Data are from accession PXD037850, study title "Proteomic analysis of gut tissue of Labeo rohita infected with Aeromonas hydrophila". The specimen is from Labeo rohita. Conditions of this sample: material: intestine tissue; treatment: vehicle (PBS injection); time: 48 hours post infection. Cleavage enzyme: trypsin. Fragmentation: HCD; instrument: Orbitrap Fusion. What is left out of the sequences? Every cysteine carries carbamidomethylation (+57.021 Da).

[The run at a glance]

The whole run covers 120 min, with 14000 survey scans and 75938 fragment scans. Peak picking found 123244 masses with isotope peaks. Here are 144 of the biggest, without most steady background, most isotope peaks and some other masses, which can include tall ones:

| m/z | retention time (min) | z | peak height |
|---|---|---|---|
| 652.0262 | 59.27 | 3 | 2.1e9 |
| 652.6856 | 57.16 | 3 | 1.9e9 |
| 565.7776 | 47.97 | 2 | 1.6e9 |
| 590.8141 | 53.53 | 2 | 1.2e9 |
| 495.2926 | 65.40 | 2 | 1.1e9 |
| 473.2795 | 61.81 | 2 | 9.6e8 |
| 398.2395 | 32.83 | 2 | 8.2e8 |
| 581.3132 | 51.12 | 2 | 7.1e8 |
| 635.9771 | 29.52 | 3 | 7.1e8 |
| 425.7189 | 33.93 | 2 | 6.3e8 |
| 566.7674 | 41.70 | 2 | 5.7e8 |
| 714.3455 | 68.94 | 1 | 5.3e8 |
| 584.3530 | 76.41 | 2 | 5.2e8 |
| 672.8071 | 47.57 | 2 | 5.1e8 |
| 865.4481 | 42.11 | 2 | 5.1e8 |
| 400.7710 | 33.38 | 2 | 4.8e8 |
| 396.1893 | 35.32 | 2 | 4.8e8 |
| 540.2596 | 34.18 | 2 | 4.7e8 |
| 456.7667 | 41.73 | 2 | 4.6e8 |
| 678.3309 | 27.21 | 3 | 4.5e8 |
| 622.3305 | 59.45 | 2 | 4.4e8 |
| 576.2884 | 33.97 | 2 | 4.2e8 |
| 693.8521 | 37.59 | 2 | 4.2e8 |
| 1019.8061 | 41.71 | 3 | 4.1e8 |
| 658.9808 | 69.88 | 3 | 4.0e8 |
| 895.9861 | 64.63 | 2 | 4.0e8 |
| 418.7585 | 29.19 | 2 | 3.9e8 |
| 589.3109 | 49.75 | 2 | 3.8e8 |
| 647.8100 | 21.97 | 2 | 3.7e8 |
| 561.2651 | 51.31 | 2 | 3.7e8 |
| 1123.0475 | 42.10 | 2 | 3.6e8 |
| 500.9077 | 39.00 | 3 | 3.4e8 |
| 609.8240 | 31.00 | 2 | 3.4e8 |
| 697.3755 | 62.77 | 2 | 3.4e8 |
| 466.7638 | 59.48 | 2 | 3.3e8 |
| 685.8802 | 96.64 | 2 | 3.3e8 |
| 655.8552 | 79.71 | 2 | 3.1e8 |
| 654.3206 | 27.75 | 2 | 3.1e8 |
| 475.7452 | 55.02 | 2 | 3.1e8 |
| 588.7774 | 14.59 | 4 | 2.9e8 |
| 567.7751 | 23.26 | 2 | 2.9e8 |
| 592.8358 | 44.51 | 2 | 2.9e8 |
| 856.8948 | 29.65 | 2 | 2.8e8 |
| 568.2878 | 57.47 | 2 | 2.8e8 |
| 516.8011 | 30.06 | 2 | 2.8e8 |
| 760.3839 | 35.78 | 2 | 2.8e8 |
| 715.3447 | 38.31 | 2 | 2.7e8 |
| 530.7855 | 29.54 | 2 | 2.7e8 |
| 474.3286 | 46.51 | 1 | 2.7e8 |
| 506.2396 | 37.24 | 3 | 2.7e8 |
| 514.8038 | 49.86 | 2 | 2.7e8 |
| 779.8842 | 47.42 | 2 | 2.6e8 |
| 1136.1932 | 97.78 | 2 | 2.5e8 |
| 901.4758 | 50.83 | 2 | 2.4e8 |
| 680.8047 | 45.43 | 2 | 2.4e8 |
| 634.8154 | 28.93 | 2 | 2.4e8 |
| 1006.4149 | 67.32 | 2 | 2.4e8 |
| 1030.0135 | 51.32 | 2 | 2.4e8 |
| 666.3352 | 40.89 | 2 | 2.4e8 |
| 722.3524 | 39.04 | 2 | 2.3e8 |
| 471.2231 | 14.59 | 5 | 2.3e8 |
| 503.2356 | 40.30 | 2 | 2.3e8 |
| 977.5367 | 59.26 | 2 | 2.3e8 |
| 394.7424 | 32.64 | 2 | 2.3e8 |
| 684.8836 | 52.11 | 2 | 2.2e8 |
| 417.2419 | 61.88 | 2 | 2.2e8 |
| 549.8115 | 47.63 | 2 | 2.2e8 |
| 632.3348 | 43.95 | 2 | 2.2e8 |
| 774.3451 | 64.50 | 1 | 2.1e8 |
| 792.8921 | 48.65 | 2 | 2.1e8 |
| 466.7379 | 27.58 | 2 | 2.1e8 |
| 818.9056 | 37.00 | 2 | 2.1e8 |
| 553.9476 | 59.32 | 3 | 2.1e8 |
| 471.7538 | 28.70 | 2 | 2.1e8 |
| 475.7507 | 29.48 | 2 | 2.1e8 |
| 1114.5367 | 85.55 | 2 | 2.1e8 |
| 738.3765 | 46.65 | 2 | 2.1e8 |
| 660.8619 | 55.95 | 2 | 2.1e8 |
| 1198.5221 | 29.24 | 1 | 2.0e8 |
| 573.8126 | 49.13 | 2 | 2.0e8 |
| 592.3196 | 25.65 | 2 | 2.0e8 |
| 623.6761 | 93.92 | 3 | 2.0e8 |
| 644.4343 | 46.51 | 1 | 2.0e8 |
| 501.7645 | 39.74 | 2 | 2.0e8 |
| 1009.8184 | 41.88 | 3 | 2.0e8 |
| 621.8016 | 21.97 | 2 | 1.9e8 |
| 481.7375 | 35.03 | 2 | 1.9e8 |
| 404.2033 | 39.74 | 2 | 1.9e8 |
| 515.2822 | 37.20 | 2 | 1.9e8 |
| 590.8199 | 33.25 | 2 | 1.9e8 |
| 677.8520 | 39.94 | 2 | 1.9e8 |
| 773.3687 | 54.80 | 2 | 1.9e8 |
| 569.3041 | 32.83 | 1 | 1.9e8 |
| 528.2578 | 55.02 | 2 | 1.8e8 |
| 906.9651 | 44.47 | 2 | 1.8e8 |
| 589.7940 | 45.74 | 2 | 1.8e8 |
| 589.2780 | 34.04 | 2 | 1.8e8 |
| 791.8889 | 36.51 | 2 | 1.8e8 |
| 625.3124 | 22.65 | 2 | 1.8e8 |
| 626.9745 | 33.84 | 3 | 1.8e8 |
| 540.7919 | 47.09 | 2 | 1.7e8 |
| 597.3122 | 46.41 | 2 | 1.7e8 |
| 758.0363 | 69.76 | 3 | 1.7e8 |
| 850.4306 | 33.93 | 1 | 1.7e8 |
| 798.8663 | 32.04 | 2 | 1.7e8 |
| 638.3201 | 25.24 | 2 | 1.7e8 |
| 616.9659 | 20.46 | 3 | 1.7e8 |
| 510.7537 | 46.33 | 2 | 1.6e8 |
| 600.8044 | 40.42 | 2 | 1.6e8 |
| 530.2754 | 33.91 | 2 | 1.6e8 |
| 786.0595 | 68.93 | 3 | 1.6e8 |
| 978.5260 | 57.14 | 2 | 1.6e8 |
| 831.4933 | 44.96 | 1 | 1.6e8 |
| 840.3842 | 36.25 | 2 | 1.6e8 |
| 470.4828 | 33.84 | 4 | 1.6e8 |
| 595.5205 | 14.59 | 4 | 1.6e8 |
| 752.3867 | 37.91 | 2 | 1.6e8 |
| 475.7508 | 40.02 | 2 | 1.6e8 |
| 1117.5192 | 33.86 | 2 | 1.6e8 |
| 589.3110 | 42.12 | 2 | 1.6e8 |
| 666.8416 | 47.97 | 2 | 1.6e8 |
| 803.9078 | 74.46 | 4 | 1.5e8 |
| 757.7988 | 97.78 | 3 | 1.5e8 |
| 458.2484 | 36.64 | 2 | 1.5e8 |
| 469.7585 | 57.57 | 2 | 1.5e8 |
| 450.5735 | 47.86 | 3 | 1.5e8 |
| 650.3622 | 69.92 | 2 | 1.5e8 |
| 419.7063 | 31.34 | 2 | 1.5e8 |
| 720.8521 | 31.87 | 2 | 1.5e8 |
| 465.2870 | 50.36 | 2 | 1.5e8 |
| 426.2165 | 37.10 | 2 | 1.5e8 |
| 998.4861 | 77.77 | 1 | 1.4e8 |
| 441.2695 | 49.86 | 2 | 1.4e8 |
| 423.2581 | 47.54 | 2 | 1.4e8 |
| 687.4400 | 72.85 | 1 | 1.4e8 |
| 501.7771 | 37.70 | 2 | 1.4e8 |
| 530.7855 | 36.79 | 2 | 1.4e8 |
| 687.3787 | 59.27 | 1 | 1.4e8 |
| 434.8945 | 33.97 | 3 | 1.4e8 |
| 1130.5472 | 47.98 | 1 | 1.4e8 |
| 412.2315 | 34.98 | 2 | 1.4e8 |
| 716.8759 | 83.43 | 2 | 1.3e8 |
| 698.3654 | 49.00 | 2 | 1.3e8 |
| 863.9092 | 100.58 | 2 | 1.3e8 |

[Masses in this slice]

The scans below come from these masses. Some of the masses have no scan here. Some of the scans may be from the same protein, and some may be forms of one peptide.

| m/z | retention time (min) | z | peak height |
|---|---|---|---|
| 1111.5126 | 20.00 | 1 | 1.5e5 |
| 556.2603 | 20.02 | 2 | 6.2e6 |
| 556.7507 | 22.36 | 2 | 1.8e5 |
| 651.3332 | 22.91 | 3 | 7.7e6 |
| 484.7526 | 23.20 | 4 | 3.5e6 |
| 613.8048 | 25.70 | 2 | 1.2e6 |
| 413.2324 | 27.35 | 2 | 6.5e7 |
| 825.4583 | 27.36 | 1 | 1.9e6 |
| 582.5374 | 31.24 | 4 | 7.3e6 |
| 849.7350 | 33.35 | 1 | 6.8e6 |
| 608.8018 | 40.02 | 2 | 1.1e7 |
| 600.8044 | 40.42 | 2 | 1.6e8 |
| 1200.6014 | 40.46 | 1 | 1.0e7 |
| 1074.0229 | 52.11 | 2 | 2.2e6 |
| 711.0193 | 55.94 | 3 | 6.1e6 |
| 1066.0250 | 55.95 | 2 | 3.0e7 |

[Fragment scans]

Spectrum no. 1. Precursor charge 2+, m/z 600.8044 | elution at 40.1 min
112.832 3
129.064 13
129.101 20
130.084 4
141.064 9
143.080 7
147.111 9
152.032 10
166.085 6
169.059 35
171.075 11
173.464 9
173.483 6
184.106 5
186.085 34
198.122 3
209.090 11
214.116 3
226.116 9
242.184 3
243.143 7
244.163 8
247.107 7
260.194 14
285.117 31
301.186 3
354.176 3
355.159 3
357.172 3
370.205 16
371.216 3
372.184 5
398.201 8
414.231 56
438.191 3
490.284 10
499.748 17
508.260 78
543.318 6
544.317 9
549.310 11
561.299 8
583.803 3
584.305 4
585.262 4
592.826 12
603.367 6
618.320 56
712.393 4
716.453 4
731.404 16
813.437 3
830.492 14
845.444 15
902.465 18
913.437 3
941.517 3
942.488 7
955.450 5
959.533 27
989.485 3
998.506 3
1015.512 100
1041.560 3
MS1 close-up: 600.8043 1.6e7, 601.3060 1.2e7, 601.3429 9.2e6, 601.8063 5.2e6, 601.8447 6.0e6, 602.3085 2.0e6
Candidates:
#1 GQP(+15.99)GNIGFP(+15.99)GPK | probable
Source protein: Collagen alpha-2(I) chain (H4Q32_006144, A0ABQ8LQA5)
Annotated peaks: y1-H2O 129.101; y1-NH3 130.084; internal P(+15.99)G-CO 143.080; y1 147.111; b2-NH3 169.059; internal P(+15.99)G 171.075; b2 186.085; y2 244.163; internal P(+15.99)GN 285.117; y3 301.186; internal P(+15.99)GNI 398.201; y4 414.231; y10-NH3²⁺ 499.748; y10²⁺ 508.260; y5 561.299; y6 618.320; y7 731.404; y8 845.444; y9 902.465; y10 1015.512

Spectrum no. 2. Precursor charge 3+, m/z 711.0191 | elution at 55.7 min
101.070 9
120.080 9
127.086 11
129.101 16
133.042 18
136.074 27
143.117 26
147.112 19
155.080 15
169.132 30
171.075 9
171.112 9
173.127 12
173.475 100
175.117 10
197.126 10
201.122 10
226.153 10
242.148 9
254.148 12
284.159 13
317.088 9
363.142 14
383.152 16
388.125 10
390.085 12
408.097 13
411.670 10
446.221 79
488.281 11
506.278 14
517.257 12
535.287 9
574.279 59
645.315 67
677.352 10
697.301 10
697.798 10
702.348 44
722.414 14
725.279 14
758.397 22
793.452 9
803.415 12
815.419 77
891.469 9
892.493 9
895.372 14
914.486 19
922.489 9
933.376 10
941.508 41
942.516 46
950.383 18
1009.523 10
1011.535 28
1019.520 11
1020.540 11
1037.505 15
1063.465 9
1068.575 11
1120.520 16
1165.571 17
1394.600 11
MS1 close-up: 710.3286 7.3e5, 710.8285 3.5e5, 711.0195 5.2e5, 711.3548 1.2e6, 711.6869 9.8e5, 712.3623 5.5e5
Candidates:
#1 GLP(+15.99)GPDGNNGPAGPVGLAGAP(+15.99)GEK | likely
Source protein: Collagen alpha-2(I) chain (H4Q32_006144, A0ABQ8LQA5), if the peptide is right
Annotated peaks: y1-H2O 129.101; a2 143.117; y1 147.112; b2 171.112; internal GLA 242.148; internal GPV 254.148; b3 284.159; internal P(+15.99)GPD 383.152; y4 446.221; y11²⁺ 506.278; y5 517.257; y6 574.279; y7 645.315; y8 758.397; y9 815.419; y10 914.486; y11 1011.535; y23²⁺ 1037.505; b12 1063.465

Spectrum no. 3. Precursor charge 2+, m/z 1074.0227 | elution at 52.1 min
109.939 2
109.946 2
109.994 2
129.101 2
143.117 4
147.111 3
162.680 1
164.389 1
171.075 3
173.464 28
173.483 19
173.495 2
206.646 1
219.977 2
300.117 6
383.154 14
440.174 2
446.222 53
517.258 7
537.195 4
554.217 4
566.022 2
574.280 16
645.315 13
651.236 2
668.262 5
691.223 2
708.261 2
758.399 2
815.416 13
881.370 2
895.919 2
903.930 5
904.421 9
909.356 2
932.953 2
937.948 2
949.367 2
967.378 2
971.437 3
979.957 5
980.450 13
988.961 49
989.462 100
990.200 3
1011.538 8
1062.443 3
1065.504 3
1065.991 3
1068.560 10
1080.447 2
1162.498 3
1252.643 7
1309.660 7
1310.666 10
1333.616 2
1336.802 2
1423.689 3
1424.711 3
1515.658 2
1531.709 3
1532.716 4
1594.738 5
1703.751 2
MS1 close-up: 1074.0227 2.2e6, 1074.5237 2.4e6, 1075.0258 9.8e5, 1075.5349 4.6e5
Candidates:
#1 GLP(+15.99)GPDGNNGP(+15.99)AGPVGLAGAP(+15.99)GEK | likely
Source protein: Collagen alpha-2(I) chain (H4Q32_006144, A0ABQ8LQA5), if the peptide is right
Annotated peaks: y1-H2O 129.101; a2 143.117; y1 147.111; internal P(+15.99)G 171.075; internal P(+15.99)GE 300.117; internal P(+15.99)GPD 383.154; internal P(+15.99)GPDG 440.174; y4 446.222; y5 517.258; internal P(+15.99)GPDGN 554.217; y6 574.280; y7 645.315; y8 758.399; y9 815.416; y20²⁺ 903.930; y22-H2O²⁺ 979.957; y22-NH3²⁺ 980.450; y22²⁺ 988.961; y22²⁺ iso1 989.462; y11 1011.538; b12-NH3 1062.443; parent-NH3²⁺ 1065.504; y12 1068.560; y14 1252.643; y15 1309.660; y15 iso1 1310.666

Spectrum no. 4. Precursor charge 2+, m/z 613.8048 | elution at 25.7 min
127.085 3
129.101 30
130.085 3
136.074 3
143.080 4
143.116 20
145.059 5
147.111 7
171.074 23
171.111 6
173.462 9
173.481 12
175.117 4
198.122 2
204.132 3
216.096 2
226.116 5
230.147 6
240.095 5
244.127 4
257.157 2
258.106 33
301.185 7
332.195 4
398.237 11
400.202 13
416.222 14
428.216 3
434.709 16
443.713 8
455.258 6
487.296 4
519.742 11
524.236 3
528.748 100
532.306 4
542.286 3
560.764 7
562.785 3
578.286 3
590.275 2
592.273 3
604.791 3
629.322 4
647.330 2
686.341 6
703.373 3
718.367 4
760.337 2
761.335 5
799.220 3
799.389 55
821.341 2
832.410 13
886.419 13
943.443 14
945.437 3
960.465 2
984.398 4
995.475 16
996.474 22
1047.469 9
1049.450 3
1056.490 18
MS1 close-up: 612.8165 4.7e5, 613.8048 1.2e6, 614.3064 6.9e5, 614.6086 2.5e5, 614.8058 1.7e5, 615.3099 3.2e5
Candidates:
#1 GLP(+15.99)GSP(+15.99)GSSGPPGK | probable
Source protein: Collagen alpha-2(I) chain (H4Q32_006144, A0ABQ8LQA5)
Annotated peaks: y1-H2O 129.101; y1-NH3 130.085; internal P(+15.99)G-CO 143.080; a2 143.116; internal GS 145.059; y1 147.111; internal P(+15.99)G 171.074; b2 171.111; y2 204.132; internal P(+15.99)GS-H2O 240.095; internal P(+15.99)GS 258.106; y3 301.185; y4 398.237; y9²⁺ 400.202; b5 428.216; y10-H2O²⁺ 434.709; y10²⁺ 443.713; y5 455.258; y12-H2O²⁺ 519.742; y12²⁺ 528.748; y6 542.286; parent-H2O²⁺ 604.791; y7 629.322; y8 686.341; y9 799.389; y10 886.419; y11 943.443; y12 1056.490

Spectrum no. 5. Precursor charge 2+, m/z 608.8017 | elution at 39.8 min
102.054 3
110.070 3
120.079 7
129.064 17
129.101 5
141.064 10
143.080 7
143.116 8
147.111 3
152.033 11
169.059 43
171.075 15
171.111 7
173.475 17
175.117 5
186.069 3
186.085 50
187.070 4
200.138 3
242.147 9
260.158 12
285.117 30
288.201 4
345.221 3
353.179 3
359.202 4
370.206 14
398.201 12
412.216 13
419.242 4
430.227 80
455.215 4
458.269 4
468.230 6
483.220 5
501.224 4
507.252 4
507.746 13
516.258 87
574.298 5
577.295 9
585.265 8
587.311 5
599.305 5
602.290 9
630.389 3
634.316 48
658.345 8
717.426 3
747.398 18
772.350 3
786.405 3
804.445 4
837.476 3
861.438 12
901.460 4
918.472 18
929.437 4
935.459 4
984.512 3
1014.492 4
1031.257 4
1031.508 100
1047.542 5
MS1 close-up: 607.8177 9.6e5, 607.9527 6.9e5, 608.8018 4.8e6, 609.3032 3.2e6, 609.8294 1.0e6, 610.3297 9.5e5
Against scan 1, the neutral mass is about 15.99 Da heavier. The peaks in common include scan 1's b2 and y1. Moved by the same mass: that scan's y2 to 260.158, y4 to 430.227, y5 to 577.295, y6 to 634.316, y7 to 747.398.
Candidates:
#1 GQP(+15.99)GNIGFP(+15.99)GP(+15.99)K | likely
Source protein: Collagen alpha-2(I) chain (H4Q32_006144, A0ABQ8LQA5), if the peptide is right
Annotated peaks: imm F 120.079; y1-H2O 129.101; internal P(+15.99)G-CO 143.080; internal IG-CO 143.116; y1 147.111; b2-NH3 169.059; internal P(+15.99)G 171.075; internal IG 171.111; b2 186.085; y2-H2O 242.147; y2 260.158; internal P(+15.99)GN 285.117; internal P(+15.99)GNI 398.201; y4-H2O 412.216; y4 430.227; y10-NH3²⁺ 507.746; y10²⁺ 516.258; y5 577.295; internal P(+15.99)GNIGF 602.290; y6 634.316; y7 747.398; y8 861.438; y9 918.472; y10-NH3 1014.492; y10 1031.508

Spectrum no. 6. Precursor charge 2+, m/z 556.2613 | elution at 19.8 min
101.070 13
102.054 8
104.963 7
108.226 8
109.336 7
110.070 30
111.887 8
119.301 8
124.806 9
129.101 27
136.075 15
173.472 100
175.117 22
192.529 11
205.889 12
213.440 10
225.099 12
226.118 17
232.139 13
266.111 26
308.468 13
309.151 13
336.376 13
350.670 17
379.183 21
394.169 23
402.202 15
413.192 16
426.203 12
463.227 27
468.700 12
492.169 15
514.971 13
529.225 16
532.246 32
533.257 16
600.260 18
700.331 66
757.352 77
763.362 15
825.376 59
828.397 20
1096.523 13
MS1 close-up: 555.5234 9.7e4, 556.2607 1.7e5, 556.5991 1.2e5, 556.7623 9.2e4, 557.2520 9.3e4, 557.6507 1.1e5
Candidates:
#1 EGPAGPAGQDGR | confident
Source protein: Collagen alpha-2(I) chain (H4Q32_006144, A0ABQ8LQA5)
Annotated peaks: imm Q 101.070; a1 102.054; y1 175.117; internal GPA 226.118; y2 232.139; b3-H2O 266.111; y7²⁺ 350.670; y8²⁺ 379.183; b5-H2O 394.169; y10²⁺ 463.227; y5 532.246; y7 700.331; y8 757.352; y9 828.397

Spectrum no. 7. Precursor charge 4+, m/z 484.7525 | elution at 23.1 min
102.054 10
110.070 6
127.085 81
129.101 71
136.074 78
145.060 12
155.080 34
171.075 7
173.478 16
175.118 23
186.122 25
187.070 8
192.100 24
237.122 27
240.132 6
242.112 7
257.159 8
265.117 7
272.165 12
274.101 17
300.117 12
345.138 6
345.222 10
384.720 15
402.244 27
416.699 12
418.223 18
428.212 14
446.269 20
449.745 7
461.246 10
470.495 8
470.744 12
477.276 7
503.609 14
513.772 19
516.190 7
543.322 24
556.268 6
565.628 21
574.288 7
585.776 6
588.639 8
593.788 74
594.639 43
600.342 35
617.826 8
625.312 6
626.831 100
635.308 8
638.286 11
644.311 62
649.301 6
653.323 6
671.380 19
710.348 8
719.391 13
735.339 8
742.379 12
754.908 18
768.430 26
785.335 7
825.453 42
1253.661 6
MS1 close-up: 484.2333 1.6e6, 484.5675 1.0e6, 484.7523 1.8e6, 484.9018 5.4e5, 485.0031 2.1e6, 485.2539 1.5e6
Candidates:
#1 GPSGEAGKP(+15.99)GEKGPAGPTGLR | likely
Source protein: Collagen alpha-2(I) chain (H4Q32_006144, A0ABQ8LQA5), if the peptide is right
Annotated peaks: imm E 102.054; a2 127.085; internal SG 145.060; b2 155.080; internal P(+15.99)G 171.075; y1 175.118; internal GK 186.122; internal GE 187.070; b3 242.112; internal AGK 257.159; y5²⁺ 272.165; internal SGE 274.101; internal P(+15.99)GE 300.117; internal SGEA 345.138; y3 345.222; y8²⁺ 384.720; y13³⁺ 418.223; internal KP(+15.99)GE 428.212; y4 446.269; y20⁴⁺ 470.495; y20⁴⁺ iso1 470.744; y10²⁺ 477.276; y16³⁺ 503.609; y5 543.322; b12²⁺ 556.268; y18³⁺ 565.628; y19³⁺ 594.639; y6 600.342; y13-H2O²⁺ 617.826; y13²⁺ 626.831; y7 671.380; y15²⁺ 719.391; y16²⁺ 754.908; y8 768.430; y9 825.453

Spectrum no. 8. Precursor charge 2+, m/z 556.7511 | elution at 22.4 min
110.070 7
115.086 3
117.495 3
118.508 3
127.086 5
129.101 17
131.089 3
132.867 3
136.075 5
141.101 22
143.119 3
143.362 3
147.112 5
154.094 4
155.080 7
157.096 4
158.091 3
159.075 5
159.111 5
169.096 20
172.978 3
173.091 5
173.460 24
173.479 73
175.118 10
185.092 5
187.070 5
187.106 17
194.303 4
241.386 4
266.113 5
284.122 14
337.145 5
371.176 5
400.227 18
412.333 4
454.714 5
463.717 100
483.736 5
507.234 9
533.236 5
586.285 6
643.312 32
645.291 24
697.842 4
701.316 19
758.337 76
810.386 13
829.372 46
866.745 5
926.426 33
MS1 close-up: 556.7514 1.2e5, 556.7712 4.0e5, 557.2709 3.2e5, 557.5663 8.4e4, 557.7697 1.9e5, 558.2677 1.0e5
Relative to scan 6, the neutral mass is about 0.98 Da heavier. Recurring here: that scan's y1. Moved by the same mass, divided by the ion's charge: that scan's y7 to 701.316, y8 to 758.337, y9 to 829.372, y10²⁺ to 463.717.
Candidates:
#1 EGPAGPAGQ(+0.98)DGR | probable
Source protein: Collagen alpha-2(I) chain (H4Q32_006144, A0ABQ8LQA5)
Annotated peaks: internal GP-CO 127.086; internal PA-CO 141.101; internal GP 155.080; y1-NH3 158.091; a2 159.075; internal PA 169.096; y1 175.118; b2 187.070; b3-H2O 266.113; b3 284.122; b4-H2O 337.145; y10-H2O²⁺ 454.714; y10²⁺ 463.717; y7 701.316; y8 758.337; y9 829.372; y10 926.426

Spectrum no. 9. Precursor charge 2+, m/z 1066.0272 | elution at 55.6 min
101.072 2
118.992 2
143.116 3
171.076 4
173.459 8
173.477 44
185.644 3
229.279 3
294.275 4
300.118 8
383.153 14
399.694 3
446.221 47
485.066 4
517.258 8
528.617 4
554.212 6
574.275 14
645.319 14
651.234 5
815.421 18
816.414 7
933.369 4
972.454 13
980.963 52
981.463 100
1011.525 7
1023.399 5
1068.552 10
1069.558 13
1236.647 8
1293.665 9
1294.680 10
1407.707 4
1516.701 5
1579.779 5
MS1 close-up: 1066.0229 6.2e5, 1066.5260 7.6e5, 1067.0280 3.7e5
Candidates:
#1 GLP(+15.99)GPDGNNGPAGPVGLAGAP(+15.99)GEK | unlikely
Source protein: Collagen alpha-2(I) chain (H4Q32_006144, A0ABQ8LQA5), if the peptide is right
Annotated peaks: a2 143.116; internal P(+15.99)G 171.076; internal P(+15.99)GE 300.118; internal P(+15.99)GPD 383.153; y4 446.221; y5 517.258; internal P(+15.99)GPDGN 554.212; y6 574.275; y7 645.319; y9 815.421; y22-NH3²⁺ 972.454; y22²⁺ 980.963; y22²⁺ iso1 981.463; y11 1011.525; y12 1068.552; y12 iso1 1069.558; y14 1236.647; y15 1293.665; y16 1407.707

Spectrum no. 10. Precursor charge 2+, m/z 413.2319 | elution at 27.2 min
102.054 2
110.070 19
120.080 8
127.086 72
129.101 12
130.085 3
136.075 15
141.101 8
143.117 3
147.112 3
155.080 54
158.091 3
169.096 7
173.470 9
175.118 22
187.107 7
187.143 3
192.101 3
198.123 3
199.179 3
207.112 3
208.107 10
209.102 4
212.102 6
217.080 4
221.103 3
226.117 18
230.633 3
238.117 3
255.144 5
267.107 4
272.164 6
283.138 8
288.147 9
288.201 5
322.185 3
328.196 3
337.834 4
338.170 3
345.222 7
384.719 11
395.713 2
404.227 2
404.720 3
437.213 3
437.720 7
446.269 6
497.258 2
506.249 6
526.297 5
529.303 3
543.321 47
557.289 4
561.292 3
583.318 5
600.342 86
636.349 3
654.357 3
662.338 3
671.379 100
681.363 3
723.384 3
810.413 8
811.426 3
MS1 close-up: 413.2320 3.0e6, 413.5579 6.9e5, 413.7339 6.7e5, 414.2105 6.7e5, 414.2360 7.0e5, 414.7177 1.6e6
Candidates:
#1 GPAGPTGLR | confident
Source protein: Collagen alpha-2(I) chain (H4Q32_006144, A0ABQ8LQA5)
Annotated peaks: a2 127.086; internal PA-CO 141.101; b2 155.080; y1-NH3 158.091; internal PA 169.096; y1 175.118; a3 198.123; b3-H2O 208.107; b3 226.117; a4 255.144; y5²⁺ 272.164; b4 283.138; y2 288.201; y3-NH3 328.196; y3 345.222; y8²⁺ 384.719; parent-H2O²⁺ 404.227; parent-NH3²⁺ 404.720; y4 446.269; y5-NH3 526.297; y5 543.321; y6-NH3 583.318; y6 600.342; y7-NH3 654.357; y7 671.379

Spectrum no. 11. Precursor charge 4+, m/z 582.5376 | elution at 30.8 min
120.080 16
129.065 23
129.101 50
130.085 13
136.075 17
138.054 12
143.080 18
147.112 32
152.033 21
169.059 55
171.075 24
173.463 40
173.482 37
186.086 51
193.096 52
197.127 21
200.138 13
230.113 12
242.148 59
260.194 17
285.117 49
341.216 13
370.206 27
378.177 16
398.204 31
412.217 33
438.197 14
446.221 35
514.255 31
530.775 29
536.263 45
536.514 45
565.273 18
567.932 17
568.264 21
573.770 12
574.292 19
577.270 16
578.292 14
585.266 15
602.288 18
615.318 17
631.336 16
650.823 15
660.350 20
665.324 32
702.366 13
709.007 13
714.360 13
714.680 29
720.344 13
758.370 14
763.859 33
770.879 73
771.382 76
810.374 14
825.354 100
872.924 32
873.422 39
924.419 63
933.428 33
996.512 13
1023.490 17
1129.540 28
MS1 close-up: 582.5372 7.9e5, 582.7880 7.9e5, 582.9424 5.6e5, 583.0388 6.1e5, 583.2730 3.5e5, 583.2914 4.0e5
Candidates:
#1 GQP(+15.99)GNIGFP(+15.99)GP(+15.99)KGPSGEAGKP(+15.99)GEK | unlikely
Source protein: Collagen alpha-2(I) chain (H4Q32_006144, A0ABQ8LQA5), if the peptide is right
Annotated peaks: imm F 120.080; y1-H2O 129.101; y1-NH3 130.085; y1 147.112; b2-NH3 169.059; b2 186.086; internal P(+15.99)GN 285.117; internal KGPS 370.206; internal P(+15.99)GP(+15.99)K 412.217; y4 446.221; y16³⁺ 514.255; y22⁴⁺ 536.263; y22⁴⁺ iso1 536.514; y12²⁺ 565.273; internal P(+15.99)GNIGF 602.288; y6 631.336; y7 702.366; y15²⁺ 714.360; y22³⁺ 714.680; b15²⁺ 720.344; y16²⁺ 770.879; y16²⁺ iso1 771.382; y18²⁺ 872.924; y18²⁺ iso1 873.422; y12 1129.540

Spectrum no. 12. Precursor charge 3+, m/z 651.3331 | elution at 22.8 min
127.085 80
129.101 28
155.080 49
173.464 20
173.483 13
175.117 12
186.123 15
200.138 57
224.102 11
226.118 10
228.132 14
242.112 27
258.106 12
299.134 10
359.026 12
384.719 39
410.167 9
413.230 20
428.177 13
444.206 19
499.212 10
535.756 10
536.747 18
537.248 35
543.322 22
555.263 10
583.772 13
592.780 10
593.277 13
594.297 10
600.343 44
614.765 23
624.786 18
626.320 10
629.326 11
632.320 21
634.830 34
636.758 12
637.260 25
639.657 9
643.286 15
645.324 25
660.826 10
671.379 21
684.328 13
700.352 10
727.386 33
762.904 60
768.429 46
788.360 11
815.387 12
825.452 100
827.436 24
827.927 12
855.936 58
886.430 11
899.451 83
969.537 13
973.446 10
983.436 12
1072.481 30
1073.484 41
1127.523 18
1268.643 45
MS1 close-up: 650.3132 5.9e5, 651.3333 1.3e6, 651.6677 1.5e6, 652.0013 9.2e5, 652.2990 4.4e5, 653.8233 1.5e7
Candidates: unknown

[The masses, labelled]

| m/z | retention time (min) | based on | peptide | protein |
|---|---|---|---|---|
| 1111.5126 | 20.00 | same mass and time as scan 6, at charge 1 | EGPAGPAGQDGR | Collagen alpha-2(I) chain (A0ABQ8LQA5) |
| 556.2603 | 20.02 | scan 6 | EGPAGPAGQDGR | Collagen alpha-2(I) chain (A0ABQ8LQA5) |
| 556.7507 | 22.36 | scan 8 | EGPAGPAGQ(+0.98)DGR | Collagen alpha-2(I) chain (A0ABQ8LQA5) |
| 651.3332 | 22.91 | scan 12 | no label | - |
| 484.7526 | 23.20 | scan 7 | GPSGEAGKP(+15.99)GEKGPAGPTGLR (uncertain) | Collagen alpha-2(I) chain (A0ABQ8LQA5), if the peptide is right |
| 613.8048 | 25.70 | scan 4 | GLP(+15.99)GSP(+15.99)GSSGPPGK | Collagen alpha-2(I) chain (A0ABQ8LQA5) |
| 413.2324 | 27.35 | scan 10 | GPAGPTGLR | Collagen alpha-2(I) chain (A0ABQ8LQA5) |
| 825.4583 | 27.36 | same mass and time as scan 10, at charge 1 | GPAGPTGLR | Collagen alpha-2(I) chain (A0ABQ8LQA5) |
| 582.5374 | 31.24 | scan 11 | GQP(+15.99)GNIGFP(+15.99)GP(+15.99)KGPSGEAGKP(+15.99)GEK (only a guess) | Collagen alpha-2(I) chain (A0ABQ8LQA5), if the peptide is right |
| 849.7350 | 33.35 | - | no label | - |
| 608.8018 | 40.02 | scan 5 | GQP(+15.99)GNIGFP(+15.99)GP(+15.99)K (uncertain) | Collagen alpha-2(I) chain (A0ABQ8LQA5), if the peptide is right |
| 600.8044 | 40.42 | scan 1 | GQP(+15.99)GNIGFP(+15.99)GPK | Collagen alpha-2(I) chain (A0ABQ8LQA5) |
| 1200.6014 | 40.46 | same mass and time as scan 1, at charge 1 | GQP(+15.99)GNIGFP(+15.99)GPK | Collagen alpha-2(I) chain (A0ABQ8LQA5) |
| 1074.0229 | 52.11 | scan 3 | GLP(+15.99)GPDGNNGP(+15.99)AGPVGLAGAP(+15.99)GEK (uncertain) | Collagen alpha-2(I) chain (A0ABQ8LQA5), if the peptide is right |
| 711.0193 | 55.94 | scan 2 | GLP(+15.99)GPDGNNGPAGPVGLAGAP(+15.99)GEK (uncertain) | Collagen alpha-2(I) chain (A0ABQ8LQA5), if the peptide is right |
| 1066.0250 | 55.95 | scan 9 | GLP(+15.99)GPDGNNGPAGPVGLAGAP(+15.99)GEK (only a guess) | Collagen alpha-2(I) chain (A0ABQ8LQA5), if the peptide is right |

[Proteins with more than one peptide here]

- Scans 1, 4, 6, 8 and 10: 4 peptides of Collagen alpha-2(I) chain (H4Q32_006144, A0ABQ8LQA5). These scans cover residues 446-471, 482-493 and 506-514 of its 1357 residues. Scans 2, 3, 5, 7, 9 and 11 may belong here too.